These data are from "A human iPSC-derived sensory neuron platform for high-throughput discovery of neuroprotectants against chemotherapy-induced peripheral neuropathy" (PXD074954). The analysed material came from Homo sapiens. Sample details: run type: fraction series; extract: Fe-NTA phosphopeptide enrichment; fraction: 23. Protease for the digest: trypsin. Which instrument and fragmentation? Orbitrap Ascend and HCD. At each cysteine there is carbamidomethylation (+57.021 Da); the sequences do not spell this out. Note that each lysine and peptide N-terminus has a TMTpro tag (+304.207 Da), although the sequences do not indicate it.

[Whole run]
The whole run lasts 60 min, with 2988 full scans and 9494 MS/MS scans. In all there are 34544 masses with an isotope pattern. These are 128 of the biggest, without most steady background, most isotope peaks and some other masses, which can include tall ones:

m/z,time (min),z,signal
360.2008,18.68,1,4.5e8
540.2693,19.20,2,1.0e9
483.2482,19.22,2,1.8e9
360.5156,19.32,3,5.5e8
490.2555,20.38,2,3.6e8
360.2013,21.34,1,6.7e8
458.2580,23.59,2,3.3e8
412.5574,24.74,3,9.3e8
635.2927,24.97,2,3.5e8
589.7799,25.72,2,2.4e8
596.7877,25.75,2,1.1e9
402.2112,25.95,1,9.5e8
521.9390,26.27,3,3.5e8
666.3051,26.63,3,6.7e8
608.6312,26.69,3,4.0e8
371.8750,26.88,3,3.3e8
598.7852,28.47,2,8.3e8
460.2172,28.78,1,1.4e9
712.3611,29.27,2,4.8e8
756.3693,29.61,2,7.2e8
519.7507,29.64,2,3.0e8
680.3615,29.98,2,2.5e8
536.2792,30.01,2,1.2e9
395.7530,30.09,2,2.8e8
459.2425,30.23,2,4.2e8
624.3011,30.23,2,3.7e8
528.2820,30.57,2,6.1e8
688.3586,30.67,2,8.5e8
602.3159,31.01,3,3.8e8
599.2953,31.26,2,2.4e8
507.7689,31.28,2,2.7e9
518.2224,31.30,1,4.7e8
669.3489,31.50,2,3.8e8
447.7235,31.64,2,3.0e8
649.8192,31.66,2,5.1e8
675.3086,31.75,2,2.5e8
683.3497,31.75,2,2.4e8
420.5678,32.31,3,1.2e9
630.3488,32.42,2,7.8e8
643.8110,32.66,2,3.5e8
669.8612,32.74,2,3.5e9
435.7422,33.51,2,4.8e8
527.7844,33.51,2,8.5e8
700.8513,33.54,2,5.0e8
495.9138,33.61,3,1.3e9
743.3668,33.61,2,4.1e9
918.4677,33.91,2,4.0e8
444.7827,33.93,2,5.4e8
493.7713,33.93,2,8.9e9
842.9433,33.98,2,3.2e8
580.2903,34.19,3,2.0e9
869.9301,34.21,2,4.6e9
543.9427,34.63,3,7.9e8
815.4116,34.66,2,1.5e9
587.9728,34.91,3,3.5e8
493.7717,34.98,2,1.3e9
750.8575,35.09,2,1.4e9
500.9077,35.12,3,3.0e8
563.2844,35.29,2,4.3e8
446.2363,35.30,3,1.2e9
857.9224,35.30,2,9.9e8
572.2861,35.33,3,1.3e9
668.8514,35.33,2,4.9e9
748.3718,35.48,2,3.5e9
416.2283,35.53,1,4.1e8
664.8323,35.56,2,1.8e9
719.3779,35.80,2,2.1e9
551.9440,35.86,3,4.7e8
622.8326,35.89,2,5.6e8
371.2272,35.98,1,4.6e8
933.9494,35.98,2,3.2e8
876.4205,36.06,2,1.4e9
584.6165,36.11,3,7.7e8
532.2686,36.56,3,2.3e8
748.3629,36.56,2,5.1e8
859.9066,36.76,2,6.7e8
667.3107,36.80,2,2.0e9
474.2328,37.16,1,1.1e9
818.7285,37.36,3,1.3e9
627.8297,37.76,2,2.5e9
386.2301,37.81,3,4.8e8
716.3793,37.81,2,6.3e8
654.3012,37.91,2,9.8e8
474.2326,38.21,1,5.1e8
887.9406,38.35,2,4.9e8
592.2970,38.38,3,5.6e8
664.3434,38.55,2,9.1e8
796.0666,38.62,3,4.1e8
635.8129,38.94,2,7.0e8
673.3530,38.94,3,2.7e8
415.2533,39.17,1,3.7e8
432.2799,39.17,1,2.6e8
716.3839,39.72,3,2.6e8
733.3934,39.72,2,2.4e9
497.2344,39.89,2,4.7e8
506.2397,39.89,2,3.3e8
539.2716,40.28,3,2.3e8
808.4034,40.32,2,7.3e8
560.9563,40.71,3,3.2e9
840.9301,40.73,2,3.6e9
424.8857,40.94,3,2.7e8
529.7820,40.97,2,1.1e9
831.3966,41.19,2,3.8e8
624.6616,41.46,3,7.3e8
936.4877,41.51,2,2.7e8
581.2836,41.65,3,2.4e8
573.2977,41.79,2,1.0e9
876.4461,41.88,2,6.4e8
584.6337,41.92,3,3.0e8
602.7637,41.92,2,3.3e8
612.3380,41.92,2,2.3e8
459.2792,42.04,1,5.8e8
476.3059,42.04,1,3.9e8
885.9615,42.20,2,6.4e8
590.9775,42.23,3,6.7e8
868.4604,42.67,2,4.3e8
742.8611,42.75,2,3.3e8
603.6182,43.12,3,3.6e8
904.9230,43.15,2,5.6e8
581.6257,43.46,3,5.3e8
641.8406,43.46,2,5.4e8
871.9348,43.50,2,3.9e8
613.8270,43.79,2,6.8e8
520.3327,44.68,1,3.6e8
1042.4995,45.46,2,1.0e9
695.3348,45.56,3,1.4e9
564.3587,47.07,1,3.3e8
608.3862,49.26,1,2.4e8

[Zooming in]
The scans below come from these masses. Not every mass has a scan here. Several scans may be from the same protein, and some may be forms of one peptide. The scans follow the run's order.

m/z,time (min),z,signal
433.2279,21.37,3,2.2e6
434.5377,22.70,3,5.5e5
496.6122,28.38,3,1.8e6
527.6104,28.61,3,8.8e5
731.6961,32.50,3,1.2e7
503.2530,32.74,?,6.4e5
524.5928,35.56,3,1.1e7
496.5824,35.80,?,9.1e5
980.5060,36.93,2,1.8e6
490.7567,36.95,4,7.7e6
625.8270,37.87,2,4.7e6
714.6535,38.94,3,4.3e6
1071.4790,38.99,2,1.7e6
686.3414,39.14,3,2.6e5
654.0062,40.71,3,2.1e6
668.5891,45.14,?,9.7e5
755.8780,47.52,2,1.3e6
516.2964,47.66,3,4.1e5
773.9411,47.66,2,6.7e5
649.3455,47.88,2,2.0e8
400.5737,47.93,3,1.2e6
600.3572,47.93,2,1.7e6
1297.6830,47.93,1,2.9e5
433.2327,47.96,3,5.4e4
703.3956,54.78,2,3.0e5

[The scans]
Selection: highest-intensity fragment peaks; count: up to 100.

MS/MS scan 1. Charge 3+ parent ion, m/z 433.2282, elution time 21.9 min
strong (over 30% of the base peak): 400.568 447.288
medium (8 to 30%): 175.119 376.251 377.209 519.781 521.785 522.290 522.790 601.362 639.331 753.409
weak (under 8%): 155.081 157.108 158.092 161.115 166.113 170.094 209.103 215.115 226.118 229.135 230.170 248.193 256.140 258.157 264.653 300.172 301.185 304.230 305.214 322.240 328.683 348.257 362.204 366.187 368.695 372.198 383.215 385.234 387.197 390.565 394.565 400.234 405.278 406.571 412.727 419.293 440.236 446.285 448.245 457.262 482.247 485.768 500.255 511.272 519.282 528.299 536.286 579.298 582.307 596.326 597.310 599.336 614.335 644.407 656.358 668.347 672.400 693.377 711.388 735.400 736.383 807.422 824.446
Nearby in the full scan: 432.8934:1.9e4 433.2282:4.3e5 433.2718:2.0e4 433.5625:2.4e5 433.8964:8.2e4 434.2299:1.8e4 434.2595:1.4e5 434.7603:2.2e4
Leading candidate: AAPGAAGS[Phospho]RR
Probability correct: 99%
Could also be: -
Protein: Histone H1.10 (H1-10, Q92522)
Peaks accounted for: p-H3PO4+++ at 400.57; b2 at 447.29; y1 at 175.12; b4 at 601.36; b1 at 376.25; y8-H3PO4++ at 377.21; y8-H3PO4 at 753.41; y7-H3PO4 at 656.36; y5-H3PO4 at 528.30; y2++ at 166.11; y4-H3PO4 at 457.26; y9-H3PO4++ at 412.73; y5-H3PO4++ at 264.65; y6-H3PO4++ at 300.17; b5 at 672.40; intact tag at 305.21; y9-H3PO4 at 824.45; y4-H3PO4++ at 229.14; PG internal at 155.08; APG internal at 226.12; y6-H3PO4 at 599.34; a2 at 419.29; a1 at 348.26; y1-H2O at 157.11; a5 at 644.41; y1-NH3 at 158.09; y7-H3PO4++ at 328.68

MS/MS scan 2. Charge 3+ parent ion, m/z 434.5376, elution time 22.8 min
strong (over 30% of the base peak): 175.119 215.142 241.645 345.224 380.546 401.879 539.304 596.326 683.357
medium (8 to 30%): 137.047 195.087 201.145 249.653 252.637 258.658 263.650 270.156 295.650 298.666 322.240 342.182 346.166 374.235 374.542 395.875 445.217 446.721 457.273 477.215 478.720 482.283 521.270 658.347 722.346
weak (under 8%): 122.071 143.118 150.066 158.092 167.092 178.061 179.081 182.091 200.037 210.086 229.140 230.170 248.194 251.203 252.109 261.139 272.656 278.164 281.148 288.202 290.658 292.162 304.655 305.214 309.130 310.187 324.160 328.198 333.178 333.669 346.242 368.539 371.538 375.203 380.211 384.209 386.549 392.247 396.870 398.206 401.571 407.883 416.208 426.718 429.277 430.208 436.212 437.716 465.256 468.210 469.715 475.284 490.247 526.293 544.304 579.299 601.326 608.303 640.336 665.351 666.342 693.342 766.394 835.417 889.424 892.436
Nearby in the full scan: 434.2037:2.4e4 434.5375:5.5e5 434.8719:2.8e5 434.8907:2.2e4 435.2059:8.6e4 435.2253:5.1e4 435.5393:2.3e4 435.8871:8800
Leading candidate: S[Phospho]M[Oxidation]SGGHGLR
Probability correct: 98%
Could also be: -
Protein: Tuberin (TSC2, P49815)
Peaks accounted for: y3 at 345.22; y4++ at 241.65; y6 at 596.33; y7 at 683.36; p-H3PO4+++ at 401.88; y1 at 175.12; y5 at 539.30; y4 at 482.28; y6++ at 298.67; y5++ at 270.16; b2-H3PO4 at 521.27; GH internal at 195.09; y7++ at 342.18; b5-H3PO4 at 722.35; GH-CO internal at 167.09; y2 at 288.20; y7-H2O at 665.35; y1-NH3 at 158.09; intact tag at 305.21; y7-H2O++ at 333.18; GGH internal at 252.11; y3-NH3 at 328.20; b6-H3PO4++ at 430.21; y6-NH3 at 579.30; GGHG internal at 309.13; y4-NH3 at 465.26; b3-H3PO4 at 608.30; y7-NH3++ at 333.67; y8-CH4SO at 766.39

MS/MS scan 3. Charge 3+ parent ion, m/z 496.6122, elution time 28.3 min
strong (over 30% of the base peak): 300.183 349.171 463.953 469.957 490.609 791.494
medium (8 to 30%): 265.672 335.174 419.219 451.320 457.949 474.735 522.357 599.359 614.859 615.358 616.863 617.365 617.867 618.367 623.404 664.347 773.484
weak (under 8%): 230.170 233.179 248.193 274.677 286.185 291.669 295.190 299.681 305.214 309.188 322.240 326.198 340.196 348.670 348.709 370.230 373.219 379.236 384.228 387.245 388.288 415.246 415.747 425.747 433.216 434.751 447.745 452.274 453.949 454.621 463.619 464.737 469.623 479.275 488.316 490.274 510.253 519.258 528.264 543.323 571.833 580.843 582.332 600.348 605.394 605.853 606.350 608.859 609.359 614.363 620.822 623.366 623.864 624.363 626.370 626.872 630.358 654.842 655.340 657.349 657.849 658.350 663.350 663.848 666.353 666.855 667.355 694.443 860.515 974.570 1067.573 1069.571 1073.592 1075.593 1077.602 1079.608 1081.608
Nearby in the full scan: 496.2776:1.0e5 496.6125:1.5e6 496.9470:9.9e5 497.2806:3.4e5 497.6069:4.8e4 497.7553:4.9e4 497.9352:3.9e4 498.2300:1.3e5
Leading candidate: unknown

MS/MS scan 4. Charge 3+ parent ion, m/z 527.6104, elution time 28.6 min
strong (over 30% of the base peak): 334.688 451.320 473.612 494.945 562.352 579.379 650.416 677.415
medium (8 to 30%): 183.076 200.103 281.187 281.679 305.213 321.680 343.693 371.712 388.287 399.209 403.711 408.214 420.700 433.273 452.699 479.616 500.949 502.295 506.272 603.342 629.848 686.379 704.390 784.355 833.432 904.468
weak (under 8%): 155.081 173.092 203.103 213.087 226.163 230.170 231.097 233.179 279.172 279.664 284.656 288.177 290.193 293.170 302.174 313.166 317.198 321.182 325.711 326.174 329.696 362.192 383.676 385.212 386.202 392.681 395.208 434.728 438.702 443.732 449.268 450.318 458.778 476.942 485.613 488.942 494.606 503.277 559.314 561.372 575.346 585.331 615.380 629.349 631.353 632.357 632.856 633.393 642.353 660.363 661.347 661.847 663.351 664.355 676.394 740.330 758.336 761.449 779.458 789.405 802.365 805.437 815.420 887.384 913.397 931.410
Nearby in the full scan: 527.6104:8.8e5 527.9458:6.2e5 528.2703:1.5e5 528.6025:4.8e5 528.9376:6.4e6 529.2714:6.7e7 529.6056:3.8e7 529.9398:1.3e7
Leading candidate: QS[Phospho]TTEAQK
Probability correct: 75%
Could also be: QST[Phospho]TEAQK (prob. 20%)
The site of the modification is ambiguous.
Protein: Nuclear mitotic apparatus protein 1 (NUMA1, Q14980)
Peaks accounted for (first sequence): y1 at 451.32; y2 at 579.38; y3 at 650.42; y2-NH3 at 562.35; b3-H3PO4 at 603.34; b5-H3PO4 at 833.43; b4-H3PO4 at 704.39; b1 at 433.27; y2-NH3++ at 281.68; b4-H2O at 784.36; intact tag at 305.21; b6-H3PO4 at 904.47; b2-H3PO4 at 502.30; y4 at 779.46; b5 at 931.41; y2++ at 290.19; y2-H2O at 561.37; y4-H2O at 761.45; y3-NH3 at 633.39; b5-H2O at 913.40; y1++ at 226.16; y3++ at 325.71; y3-NH3++ at 317.20; b4 at 802.37

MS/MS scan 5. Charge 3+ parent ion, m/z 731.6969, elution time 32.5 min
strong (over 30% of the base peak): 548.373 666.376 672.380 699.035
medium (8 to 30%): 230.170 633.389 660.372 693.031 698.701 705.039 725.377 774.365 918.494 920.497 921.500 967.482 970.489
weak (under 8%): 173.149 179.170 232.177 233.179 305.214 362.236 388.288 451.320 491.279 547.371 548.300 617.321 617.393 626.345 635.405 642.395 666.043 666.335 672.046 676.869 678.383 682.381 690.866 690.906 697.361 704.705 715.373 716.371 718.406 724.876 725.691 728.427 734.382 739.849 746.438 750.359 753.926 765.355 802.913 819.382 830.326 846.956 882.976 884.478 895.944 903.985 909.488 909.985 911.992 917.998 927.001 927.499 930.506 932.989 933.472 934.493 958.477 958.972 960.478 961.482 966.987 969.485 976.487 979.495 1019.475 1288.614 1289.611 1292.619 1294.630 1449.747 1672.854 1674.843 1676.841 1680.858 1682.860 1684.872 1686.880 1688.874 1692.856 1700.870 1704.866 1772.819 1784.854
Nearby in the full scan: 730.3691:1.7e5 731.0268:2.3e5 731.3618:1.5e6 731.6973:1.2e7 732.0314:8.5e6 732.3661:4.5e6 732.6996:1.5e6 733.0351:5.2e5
Leading candidate: GEGS[Phospho]DSKES[Phospho]PK
Probability correct: 99%
Could also be: -
Protein: La-related protein 1 (LARP1, Q6PKG0)
Peaks accounted for: p-H3PO4+++ at 699.04; y2 at 548.37; b9-H3PO4++ at 774.37; y6-H3PO4++ at 633.39; intact tag at 305.21; y6++ at 682.38; b4-H3PO4 at 617.32; b5 at 830.33; y1 at 451.32; b2 at 491.28; b8-H3PO4++ at 690.87; y3-H3PO4 at 617.39; y4-H3PO4 at 746.44; p-H2O+++ at 725.69; b8++ at 739.85; b1 at 362.24; b7-H3PO4++ at 626.35; b7-H2O++ at 666.34; y9-H3PO4++ at 802.91; y3 at 715.37; b3 at 548.30; y7-H3PO4++ at 690.91; b6-H3PO4 at 819.38; y3-H2O at 697.36

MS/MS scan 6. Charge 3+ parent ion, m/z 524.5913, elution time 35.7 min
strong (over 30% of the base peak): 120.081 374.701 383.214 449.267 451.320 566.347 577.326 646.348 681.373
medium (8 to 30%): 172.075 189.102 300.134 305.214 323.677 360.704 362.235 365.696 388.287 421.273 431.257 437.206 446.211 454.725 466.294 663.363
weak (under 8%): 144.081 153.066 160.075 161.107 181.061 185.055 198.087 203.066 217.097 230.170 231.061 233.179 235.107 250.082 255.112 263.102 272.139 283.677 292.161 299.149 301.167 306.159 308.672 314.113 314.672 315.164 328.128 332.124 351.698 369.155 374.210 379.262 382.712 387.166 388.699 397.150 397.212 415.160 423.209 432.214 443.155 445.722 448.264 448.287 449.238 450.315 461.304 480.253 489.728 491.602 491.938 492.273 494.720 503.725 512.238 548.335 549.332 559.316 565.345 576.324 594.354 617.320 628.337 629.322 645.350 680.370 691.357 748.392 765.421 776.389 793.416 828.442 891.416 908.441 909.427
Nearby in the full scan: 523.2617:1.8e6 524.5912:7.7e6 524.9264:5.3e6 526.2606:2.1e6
Leading candidate: GSQS[Phospho]FDDK
Probability correct: 99%
Could also be: -
Protein: Zinc finger protein 40 (HIVEP1, P15822)
Peaks accounted for: y3 at 681.37; y2 at 566.35; y1 at 451.32; imm(F) at 120.08; b2 at 449.27; b4-H3PO4 at 646.35; b3 at 577.33; b1 at 362.24; intact tag at 305.21; y3-H2O at 663.36; b2-H2O at 431.26; a2 at 421.27; a3 at 549.33; b5-H3PO4 at 793.42; y2-H2O at 548.34; b3-H2O at 559.32; b6-H3PO4 at 908.44; y4 at 828.44; DD-CO internal at 203.07; FD internal at 263.10; y2++ at 283.68; DD internal at 231.06; FD-CO internal at 235.11; y5-H3PO4++ at 449.24

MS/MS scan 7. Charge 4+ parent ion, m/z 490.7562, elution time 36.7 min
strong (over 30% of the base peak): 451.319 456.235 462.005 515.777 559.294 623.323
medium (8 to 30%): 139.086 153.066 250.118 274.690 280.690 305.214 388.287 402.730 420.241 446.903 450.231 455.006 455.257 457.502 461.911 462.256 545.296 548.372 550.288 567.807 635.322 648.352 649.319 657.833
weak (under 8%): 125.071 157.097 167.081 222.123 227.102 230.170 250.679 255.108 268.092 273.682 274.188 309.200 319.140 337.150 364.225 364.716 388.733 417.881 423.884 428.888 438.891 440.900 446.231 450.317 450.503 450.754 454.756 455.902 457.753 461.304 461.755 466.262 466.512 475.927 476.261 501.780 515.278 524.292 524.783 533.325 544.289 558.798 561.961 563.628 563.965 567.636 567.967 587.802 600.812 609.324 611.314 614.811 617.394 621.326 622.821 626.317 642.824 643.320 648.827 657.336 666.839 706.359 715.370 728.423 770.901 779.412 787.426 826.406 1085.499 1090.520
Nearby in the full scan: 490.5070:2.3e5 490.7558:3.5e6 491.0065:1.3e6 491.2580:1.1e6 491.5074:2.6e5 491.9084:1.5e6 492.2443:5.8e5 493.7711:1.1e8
Leading candidate: DLDRPESQS[Phospho]PK
Probability correct: 99%
Could also be: -
Protein: General transcription factor 3C polypeptide 2 (GTF3C2, Q8WUA4)
Peaks accounted for: y1 at 451.32; b8++ at 623.32; b7++ at 559.29; b6++ at 515.78; y2++ at 274.69; b9-H3PO4++ at 657.83; b1 at 420.24; intact tag at 305.21; y2 at 548.37; b7-H2O++ at 550.29; b4++ at 402.73; b3 at 648.35; y3-H3PO4++ at 309.20; p-H3PO4++++ at 466.26; b2 at 533.33; b10-H3PO4++ at 706.36; b4-NH3 at 787.43; b8-NH3++ at 614.81; p-H3PO4++++ M+1 at 466.51; y3 at 715.37; PE internal at 227.10; y3-H3PO4 at 617.39; y4-NH3 at 826.41

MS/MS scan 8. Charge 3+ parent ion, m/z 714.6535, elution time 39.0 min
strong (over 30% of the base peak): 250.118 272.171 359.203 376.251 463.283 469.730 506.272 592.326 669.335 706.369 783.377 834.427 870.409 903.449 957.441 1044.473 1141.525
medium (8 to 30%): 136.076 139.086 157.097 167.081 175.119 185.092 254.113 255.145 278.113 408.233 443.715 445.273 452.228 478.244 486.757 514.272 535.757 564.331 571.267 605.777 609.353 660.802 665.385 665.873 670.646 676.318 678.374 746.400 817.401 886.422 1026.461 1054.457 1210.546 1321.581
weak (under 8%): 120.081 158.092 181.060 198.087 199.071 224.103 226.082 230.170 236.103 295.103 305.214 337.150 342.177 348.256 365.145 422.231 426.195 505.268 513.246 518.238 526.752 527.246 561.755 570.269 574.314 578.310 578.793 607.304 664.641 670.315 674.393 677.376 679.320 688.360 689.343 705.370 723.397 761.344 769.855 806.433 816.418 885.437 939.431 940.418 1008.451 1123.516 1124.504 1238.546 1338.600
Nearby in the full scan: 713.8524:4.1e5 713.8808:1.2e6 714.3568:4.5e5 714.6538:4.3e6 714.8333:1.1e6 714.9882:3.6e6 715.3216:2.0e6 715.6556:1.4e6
Leading candidate: ASENQS[Phospho]PSSSNYFSPR
Probability correct: 99%
Could also be: -
Protein: Zinc finger and BTB domain-containing protein 22 (ZBTB22, O15209)
Peaks accounted for: y8 at 957.44; y9 at 1044.47; y10 at 1141.53; b4 at 706.37; y7 at 870.41; b6-H3PO4 at 903.45; b3 at 592.33; y3 at 359.20; y4 at 506.27; b5 at 834.43; y6 at 783.38; b1 at 376.25; y2 at 272.17; y5 at 669.34; b2 at 463.28; NY-CO internal at 250.12; y11-H3PO4++ at 605.78; PS-H2O internal at 167.08; y2-NH3 at 255.15; y1 at 175.12; y10++ at 571.27; y11-H3PO4 at 1210.55; PS-CO internal at 157.10; b2-H2O at 445.27; b5-NH3 at 817.40; PS internal at 185.09; y9-H2O at 1026.46; a3 at 564.33; imm(Y) at 136.08; a4 at 678.37; NY internal at 278.11; SNY internal at 365.15; y3-NH3 at 342.18; b3-H2O at 574.31; y8-H2O at 939.43; intact tag at 305.21; y12-H3PO4 at 1338.60; y10-H2O at 1123.52; b4-H2O at 688.36; a1 at 348.26; y8-NH3 at 940.42; b4-NH3 at 689.34; y10-NH3 at 1124.50; imm(F) at 120.08; a5 at 806.43; b5-H2O at 816.42; y1-NH3 at 158.09

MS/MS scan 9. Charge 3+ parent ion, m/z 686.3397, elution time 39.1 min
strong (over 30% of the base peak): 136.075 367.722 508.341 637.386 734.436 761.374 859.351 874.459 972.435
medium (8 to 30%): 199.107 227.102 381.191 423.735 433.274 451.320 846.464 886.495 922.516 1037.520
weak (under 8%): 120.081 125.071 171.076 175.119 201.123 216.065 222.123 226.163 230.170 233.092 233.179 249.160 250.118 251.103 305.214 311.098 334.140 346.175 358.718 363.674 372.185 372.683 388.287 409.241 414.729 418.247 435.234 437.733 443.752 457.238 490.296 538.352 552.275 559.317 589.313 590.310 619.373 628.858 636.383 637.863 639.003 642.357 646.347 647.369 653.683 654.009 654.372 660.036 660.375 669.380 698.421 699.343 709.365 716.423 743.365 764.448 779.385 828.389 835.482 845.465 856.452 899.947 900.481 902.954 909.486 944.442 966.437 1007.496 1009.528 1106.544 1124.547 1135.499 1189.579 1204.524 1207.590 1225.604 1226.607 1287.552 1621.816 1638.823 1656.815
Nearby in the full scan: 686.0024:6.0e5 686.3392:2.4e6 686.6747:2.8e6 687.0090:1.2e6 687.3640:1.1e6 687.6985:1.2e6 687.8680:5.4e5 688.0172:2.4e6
Leading candidate: QGS[Phospho]SDIYSTPEGK
Probability correct: 85%
Could also be: QGSS[Phospho]DIYSTPEGK (prob. 15%)
The site of the modification is ambiguous.
Protein: SHC-transforming protein 3 (SHC3, Q92529)
Peaks accounted for (first sequence): y4 at 734.44; imm(Y) at 136.08; b5 at 859.35; y2 at 508.34; b5-H3PO4 at 761.37; b6 at 972.44; y4++ at 367.72; b6-H3PO4 at 874.46; y3 at 637.39; TP internal at 199.11; y1 at 451.32; PE internal at 227.10; b1 at 433.27; b7-H3PO4 at 1037.52; y6 at 922.52; YS-H2O internal at 233.09; a6 at 944.44; b8-H2O at 1204.52; y5++ at 418.25; y5 at 835.48; b7 at 1135.50; p-H3PO4+++ at 653.68; intact tag at 305.21; b4-H3PO4 at 646.35; b3-H3PO4 at 559.32; y5-H2O++ at 409.24; y3-H2O at 619.37; b2 at 490.30; y4-H2O at 716.42; y4-H2O++ at 358.72; b9-H3PO4 M+1 at 1226.61; b8-H3PO4 at 1124.55; y1++ at 226.16; b9-H3PO4 at 1225.60; YS internal at 251.10

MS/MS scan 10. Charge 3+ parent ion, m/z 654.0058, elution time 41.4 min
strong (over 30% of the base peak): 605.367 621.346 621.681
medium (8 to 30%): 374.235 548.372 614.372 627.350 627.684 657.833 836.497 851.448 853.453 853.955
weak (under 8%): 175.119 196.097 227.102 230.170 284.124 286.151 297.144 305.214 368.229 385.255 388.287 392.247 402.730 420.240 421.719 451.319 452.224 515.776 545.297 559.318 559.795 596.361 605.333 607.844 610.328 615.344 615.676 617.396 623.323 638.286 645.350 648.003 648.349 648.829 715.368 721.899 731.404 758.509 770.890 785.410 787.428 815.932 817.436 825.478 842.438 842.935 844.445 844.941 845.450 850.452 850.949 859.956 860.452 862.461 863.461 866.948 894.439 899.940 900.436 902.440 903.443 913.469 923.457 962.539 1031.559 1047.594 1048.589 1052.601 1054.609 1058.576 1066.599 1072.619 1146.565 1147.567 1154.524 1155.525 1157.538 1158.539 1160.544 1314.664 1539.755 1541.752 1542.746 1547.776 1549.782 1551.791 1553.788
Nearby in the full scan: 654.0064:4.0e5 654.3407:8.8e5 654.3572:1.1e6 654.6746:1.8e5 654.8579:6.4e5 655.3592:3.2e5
Same neutral mass as scan 7, at another charge, but 5 min later. The peaks in common include that scan's b1, b3, b4++, b6++, b8++, y1, y2 and y3.
Leading candidate: DLDRPESQS[Phospho]PK
Probability correct: 99%
Could also be: -
Protein: General transcription factor 3C polypeptide 2 (GTF3C2, Q8WUA4)
Peaks accounted for: p-H3PO4+++ M+1 at 621.68; p-H3PO4+++ at 621.35; y2 at 548.37; b9-H3PO4++ at 657.83; b1 at 420.24; b3 at 648.35; y10-H3PO4++ at 721.90; intact tag at 305.21; y1 at 451.32; b9-H3PO4 at 1314.66; p-H2O+++ at 648.00; b4++ at 402.73; b4-NH3 at 787.43; b8++ at 623.32; b6++ at 515.78; y8-H3PO4++ at 607.84; y3 at 715.37; y7-H3PO4 at 1058.58; a1 at 392.25; y3-H3PO4 at 617.40; y10++ at 770.89

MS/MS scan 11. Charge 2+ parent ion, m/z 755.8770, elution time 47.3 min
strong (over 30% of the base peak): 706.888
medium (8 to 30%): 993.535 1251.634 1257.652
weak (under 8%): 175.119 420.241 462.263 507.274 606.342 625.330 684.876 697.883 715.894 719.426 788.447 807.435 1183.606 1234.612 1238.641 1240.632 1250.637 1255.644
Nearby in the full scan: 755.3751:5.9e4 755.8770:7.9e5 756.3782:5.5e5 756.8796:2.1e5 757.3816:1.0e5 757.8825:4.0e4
Leading candidate: DSVLS[Phospho]YTSVR
Probability correct: 99%
Could also be: -
Protein: Phosphatidylinositol 3,4,5-trisphosphate-dependent Rac exchanger 1 protein (PREX1, Q8TCU6)
Peaks accounted for: p-H3PO4++ at 706.89; y9-H3PO4 at 993.54; y1 at 175.12; b1 at 420.24; y5 at 625.33; b3 at 606.34; b5-H3PO4 at 788.45; y4 at 462.26; y7-H3PO4 at 807.44; b2 at 507.27; b4 at 719.43

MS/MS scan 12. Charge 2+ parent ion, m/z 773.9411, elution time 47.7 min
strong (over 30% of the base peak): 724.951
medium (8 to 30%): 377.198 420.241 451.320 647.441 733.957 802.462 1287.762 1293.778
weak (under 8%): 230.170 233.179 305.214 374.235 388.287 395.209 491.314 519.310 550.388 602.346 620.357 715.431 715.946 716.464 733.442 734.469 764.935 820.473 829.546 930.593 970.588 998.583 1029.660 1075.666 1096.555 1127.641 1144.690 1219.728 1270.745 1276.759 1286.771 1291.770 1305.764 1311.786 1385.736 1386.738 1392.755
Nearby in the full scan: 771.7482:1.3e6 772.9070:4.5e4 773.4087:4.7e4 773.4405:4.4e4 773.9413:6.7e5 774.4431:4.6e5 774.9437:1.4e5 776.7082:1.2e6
Leading candidate: DVTLS[Phospho]PVK
Probability correct: 99%
Could also be: -
Protein: Biorientation of chromosomes in cell division protein 1-like 1 (BOD1L1, Q8NFC6)
Peaks accounted for: p-H3PO4++ at 724.95; b5-H3PO4 at 802.46; y3 at 647.44; y1 at 451.32; b1 at 420.24; b3 at 620.36; b2 at 519.31; b4 at 733.44; y4-H3PO4 at 716.46; y7-H3PO4 at 1029.66; b7-H3PO4 at 998.58; y5-H3PO4 at 829.55; intact tag at 305.21; y6-H3PO4 at 930.59; p-H2O++ at 764.94; b7 at 1096.56; b4-H2O at 715.43; b3-H2O at 602.35; y7 at 1127.64; y2 at 550.39; a2 at 491.31

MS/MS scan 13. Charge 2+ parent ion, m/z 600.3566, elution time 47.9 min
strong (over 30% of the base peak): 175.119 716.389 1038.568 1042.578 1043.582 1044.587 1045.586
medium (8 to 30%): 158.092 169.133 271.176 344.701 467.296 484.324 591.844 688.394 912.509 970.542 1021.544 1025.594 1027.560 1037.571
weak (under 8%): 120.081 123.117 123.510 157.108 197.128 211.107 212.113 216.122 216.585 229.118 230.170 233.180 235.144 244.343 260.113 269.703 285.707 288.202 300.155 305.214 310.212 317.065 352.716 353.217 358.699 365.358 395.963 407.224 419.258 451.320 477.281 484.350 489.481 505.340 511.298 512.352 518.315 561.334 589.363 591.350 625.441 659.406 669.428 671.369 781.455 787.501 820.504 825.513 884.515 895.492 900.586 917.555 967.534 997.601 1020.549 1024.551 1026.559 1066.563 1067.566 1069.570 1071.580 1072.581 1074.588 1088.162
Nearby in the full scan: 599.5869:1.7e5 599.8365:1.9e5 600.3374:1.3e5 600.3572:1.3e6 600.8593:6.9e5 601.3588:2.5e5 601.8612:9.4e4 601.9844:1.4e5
Leading candidate: NDS[Dehydrated]LPVLR
Probability correct: 85%
Could also be: ND[Dehydrated]SLPVLR (prob. 5%)
The site of the modification is ambiguous.
Protein: Isoform 5 of Mitochondrial fission factor (MFF, Q9GZY8-5)
Peaks accounted for (first sequence): y1 at 175.12; b4 at 716.39; b6 at 912.51; b7 at 1025.59; a4 at 688.39; y2-NH3 at 271.18; y4 at 484.32; y4-NH3 at 467.30; y1-NH3 at 158.09; p-NH3++ at 591.84; a6 at 884.52; y7 at 781.46; b1 at 419.26; LPV internal at 310.21; p-H2O++ at 591.35; a7 at 997.60; y2 at 288.20; intact tag at 305.21; y1-H2O at 157.11

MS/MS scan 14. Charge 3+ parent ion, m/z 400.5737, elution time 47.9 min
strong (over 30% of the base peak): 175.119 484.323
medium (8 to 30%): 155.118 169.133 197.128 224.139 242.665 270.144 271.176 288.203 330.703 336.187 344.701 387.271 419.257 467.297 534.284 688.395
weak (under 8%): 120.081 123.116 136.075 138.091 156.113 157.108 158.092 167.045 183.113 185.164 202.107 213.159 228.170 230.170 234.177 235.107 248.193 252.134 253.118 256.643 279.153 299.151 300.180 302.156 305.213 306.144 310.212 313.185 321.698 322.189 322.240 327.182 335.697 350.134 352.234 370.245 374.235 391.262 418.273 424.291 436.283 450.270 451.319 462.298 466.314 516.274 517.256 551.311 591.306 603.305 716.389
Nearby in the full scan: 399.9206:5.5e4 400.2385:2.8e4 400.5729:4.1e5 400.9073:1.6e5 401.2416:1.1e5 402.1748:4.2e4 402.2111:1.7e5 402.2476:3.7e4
Same neutral mass as scan 13, in a different charge state and at about the same time. Shared peaks include scan 13's b1, b4, y1, y2 and y4.
Leading candidate: NDS[Dehydrated]LPVLR
Probability correct: 90%
Could also be: -
Protein: Isoform 5 of Mitochondrial fission factor (MFF, Q9GZY8-5)
Peaks accounted for: y4 at 484.32; y1 at 175.12; b1 at 419.26; PV-CO internal at 169.13; b2 at 534.28; y3 at 387.27; PV internal at 197.13; y2 at 288.20; y2-NH3 at 271.18; a4 at 688.40; y4-NH3 at 467.30; y4++ at 242.67; S[Dehydrated]L-CO internal at 155.12; intact tag at 305.21; y1-NH3 at 158.09; b2-H2O at 516.27; b4 at 716.39; a1 at 391.26; VL-CO internal at 185.16; LPV internal at 310.21; S[Dehydrated]L internal at 183.11; y3-NH3 at 370.25; b2-NH3 at 517.26; y4-H2O at 466.31; b3 at 603.31; VL internal at 213.16; y1-H2O at 157.11

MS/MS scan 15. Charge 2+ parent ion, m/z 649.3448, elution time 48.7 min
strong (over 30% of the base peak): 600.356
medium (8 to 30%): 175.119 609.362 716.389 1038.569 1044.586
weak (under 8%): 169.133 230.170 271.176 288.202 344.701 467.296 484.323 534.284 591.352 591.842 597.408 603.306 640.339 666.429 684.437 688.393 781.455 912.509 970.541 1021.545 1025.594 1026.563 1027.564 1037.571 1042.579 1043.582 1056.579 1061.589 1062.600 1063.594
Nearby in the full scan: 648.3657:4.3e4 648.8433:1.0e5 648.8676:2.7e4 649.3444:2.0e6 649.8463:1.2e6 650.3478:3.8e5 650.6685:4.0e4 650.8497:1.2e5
Compared with scan 14, the neutral mass is about 97.98 Da heavier. Recurring here: that scan's b2, y1, y2 and y4.
Leading candidate: NDS[Phospho]LPVLR
Probability correct: 99%
Could also be: -
Protein: Isoform 5 of Mitochondrial fission factor (MFF, Q9GZY8-5)
Peaks accounted for: p-H3PO4++ at 600.36; b4-H3PO4 at 716.39; y1 at 175.12; y4 at 484.32; y5 at 597.41; b3-H3PO4 at 603.31; y6-H3PO4 at 666.43; b2 at 534.28; b6-H3PO4 at 912.51; y2-NH3 at 271.18; y2 at 288.20; b7-H3PO4 at 1025.59; y4-NH3 at 467.30; y7-H3PO4 at 781.46; p-H2O++ at 640.34

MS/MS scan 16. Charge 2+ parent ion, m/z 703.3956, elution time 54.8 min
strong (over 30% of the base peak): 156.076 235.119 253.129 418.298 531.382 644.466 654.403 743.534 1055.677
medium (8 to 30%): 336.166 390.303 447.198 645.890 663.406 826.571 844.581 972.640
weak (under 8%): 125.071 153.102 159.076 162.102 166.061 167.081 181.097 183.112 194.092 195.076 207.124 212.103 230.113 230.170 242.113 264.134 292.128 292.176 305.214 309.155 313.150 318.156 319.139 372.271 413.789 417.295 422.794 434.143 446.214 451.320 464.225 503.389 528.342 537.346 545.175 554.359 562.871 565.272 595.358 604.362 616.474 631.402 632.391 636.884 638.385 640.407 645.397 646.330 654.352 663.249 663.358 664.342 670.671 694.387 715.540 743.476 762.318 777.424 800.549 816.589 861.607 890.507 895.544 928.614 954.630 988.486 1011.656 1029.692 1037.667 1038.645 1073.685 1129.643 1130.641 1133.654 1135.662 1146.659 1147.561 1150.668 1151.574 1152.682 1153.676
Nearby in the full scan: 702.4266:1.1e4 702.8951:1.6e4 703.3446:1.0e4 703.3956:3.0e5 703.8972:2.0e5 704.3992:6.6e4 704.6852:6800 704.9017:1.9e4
Leading candidate: ILIVTQT[Phospho]PH
Probability correct: 99%
Could also be: -
Protein: La-related protein 1 (LARP1, Q6PKG0)
Peaks accounted for: p-H3PO4++ at 654.40; y2 at 253.13; b7-H3PO4 at 1055.68; b4 at 743.53; b3 at 644.47; y2-H2O at 235.12; b2 at 531.38; y1 at 156.08; b1 at 418.30; y3-H3PO4 at 336.17; b5 at 844.58; b6 at 972.64; a1 at 390.30; b5-H2O at 826.57; y5-H3PO4 at 565.27; b6-H2O at 954.63; intact tag at 305.21; y8-H3PO4 at 890.51; y6-H3PO4 at 664.34; a3 at 616.47; TQ-H2O internal at 212.10; y5 at 663.25; p-H2O++ at 694.39; y4-H3PO4 at 464.23; y3 at 434.14; TQ internal at 230.11; a4 at 715.54; y7-H3PO4 at 777.42; a2 at 503.39; y4-NH3 at 545.18; y8 at 988.49; a5 at 816.59; y6 at 762.32

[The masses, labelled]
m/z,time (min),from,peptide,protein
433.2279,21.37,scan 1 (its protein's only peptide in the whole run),AAPGAAGS[Phospho]RR,H1-10 (rests on one peptide)
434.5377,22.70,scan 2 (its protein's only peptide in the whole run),S[Phospho]M[Oxidation]SGGHGLR,TSC2 (rests on one peptide)
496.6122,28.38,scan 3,not assigned,-
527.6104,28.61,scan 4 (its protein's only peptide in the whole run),QS[Phospho]TTEAQK (site uncertain),NUMA1 (rests on one peptide)
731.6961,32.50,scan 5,GEGS[Phospho]DSKES[Phospho]PK,LARP1
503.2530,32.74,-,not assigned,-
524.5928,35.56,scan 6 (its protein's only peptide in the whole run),GSQS[Phospho]FDDK,HIVEP1 (rests on one peptide)
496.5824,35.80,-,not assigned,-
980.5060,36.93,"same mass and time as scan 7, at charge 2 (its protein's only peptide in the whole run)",DLDRPESQS[Phospho]PK,GTF3C2 (rests on one peptide)
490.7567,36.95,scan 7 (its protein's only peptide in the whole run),DLDRPESQS[Phospho]PK,GTF3C2 (rests on one peptide)
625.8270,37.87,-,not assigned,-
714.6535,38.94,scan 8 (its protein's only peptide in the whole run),ASENQS[Phospho]PSSSNYFSPR,ZBTB22 (rests on one peptide)
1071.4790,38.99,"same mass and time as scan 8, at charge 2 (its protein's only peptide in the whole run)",ASENQS[Phospho]PSSSNYFSPR,ZBTB22 (rests on one peptide)
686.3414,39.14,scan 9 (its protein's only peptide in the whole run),QGS[Phospho]SDIYSTPEGK (site uncertain),SHC3 (rests on one peptide)
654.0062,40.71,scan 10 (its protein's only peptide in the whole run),DLDRPESQS[Phospho]PK,GTF3C2 (rests on one peptide)
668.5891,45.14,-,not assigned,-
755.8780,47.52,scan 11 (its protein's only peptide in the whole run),DSVLS[Phospho]YTSVR,PREX1 (rests on one peptide)
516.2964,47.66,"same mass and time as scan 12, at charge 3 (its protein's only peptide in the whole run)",DVTLS[Phospho]PVK,BOD1L1 (rests on one peptide)
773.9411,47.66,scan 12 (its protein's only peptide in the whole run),DVTLS[Phospho]PVK,BOD1L1 (rests on one peptide)
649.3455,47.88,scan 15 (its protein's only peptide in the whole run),NDS[Phospho]LPVLR,MFF (rests on one peptide)
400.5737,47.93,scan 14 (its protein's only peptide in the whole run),NDS[Dehydrated]LPVLR,MFF (rests on one peptide)
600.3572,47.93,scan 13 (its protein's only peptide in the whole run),NDS[Dehydrated]LPVLR (site uncertain),MFF (rests on one peptide)
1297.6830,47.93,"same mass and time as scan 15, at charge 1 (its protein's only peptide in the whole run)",NDS[Phospho]LPVLR,MFF (rests on one peptide)
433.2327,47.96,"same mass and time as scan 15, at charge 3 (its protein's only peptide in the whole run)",NDS[Phospho]LPVLR,MFF (rests on one peptide)
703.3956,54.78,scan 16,ILIVTQT[Phospho]PH,LARP1

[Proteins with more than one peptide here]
- Scans 5 and 16: 2 peptides of La-related protein 1 (LARP1, Q6PKG0). These scans cover residues 212-222 and 643-651 of its 1096 residues.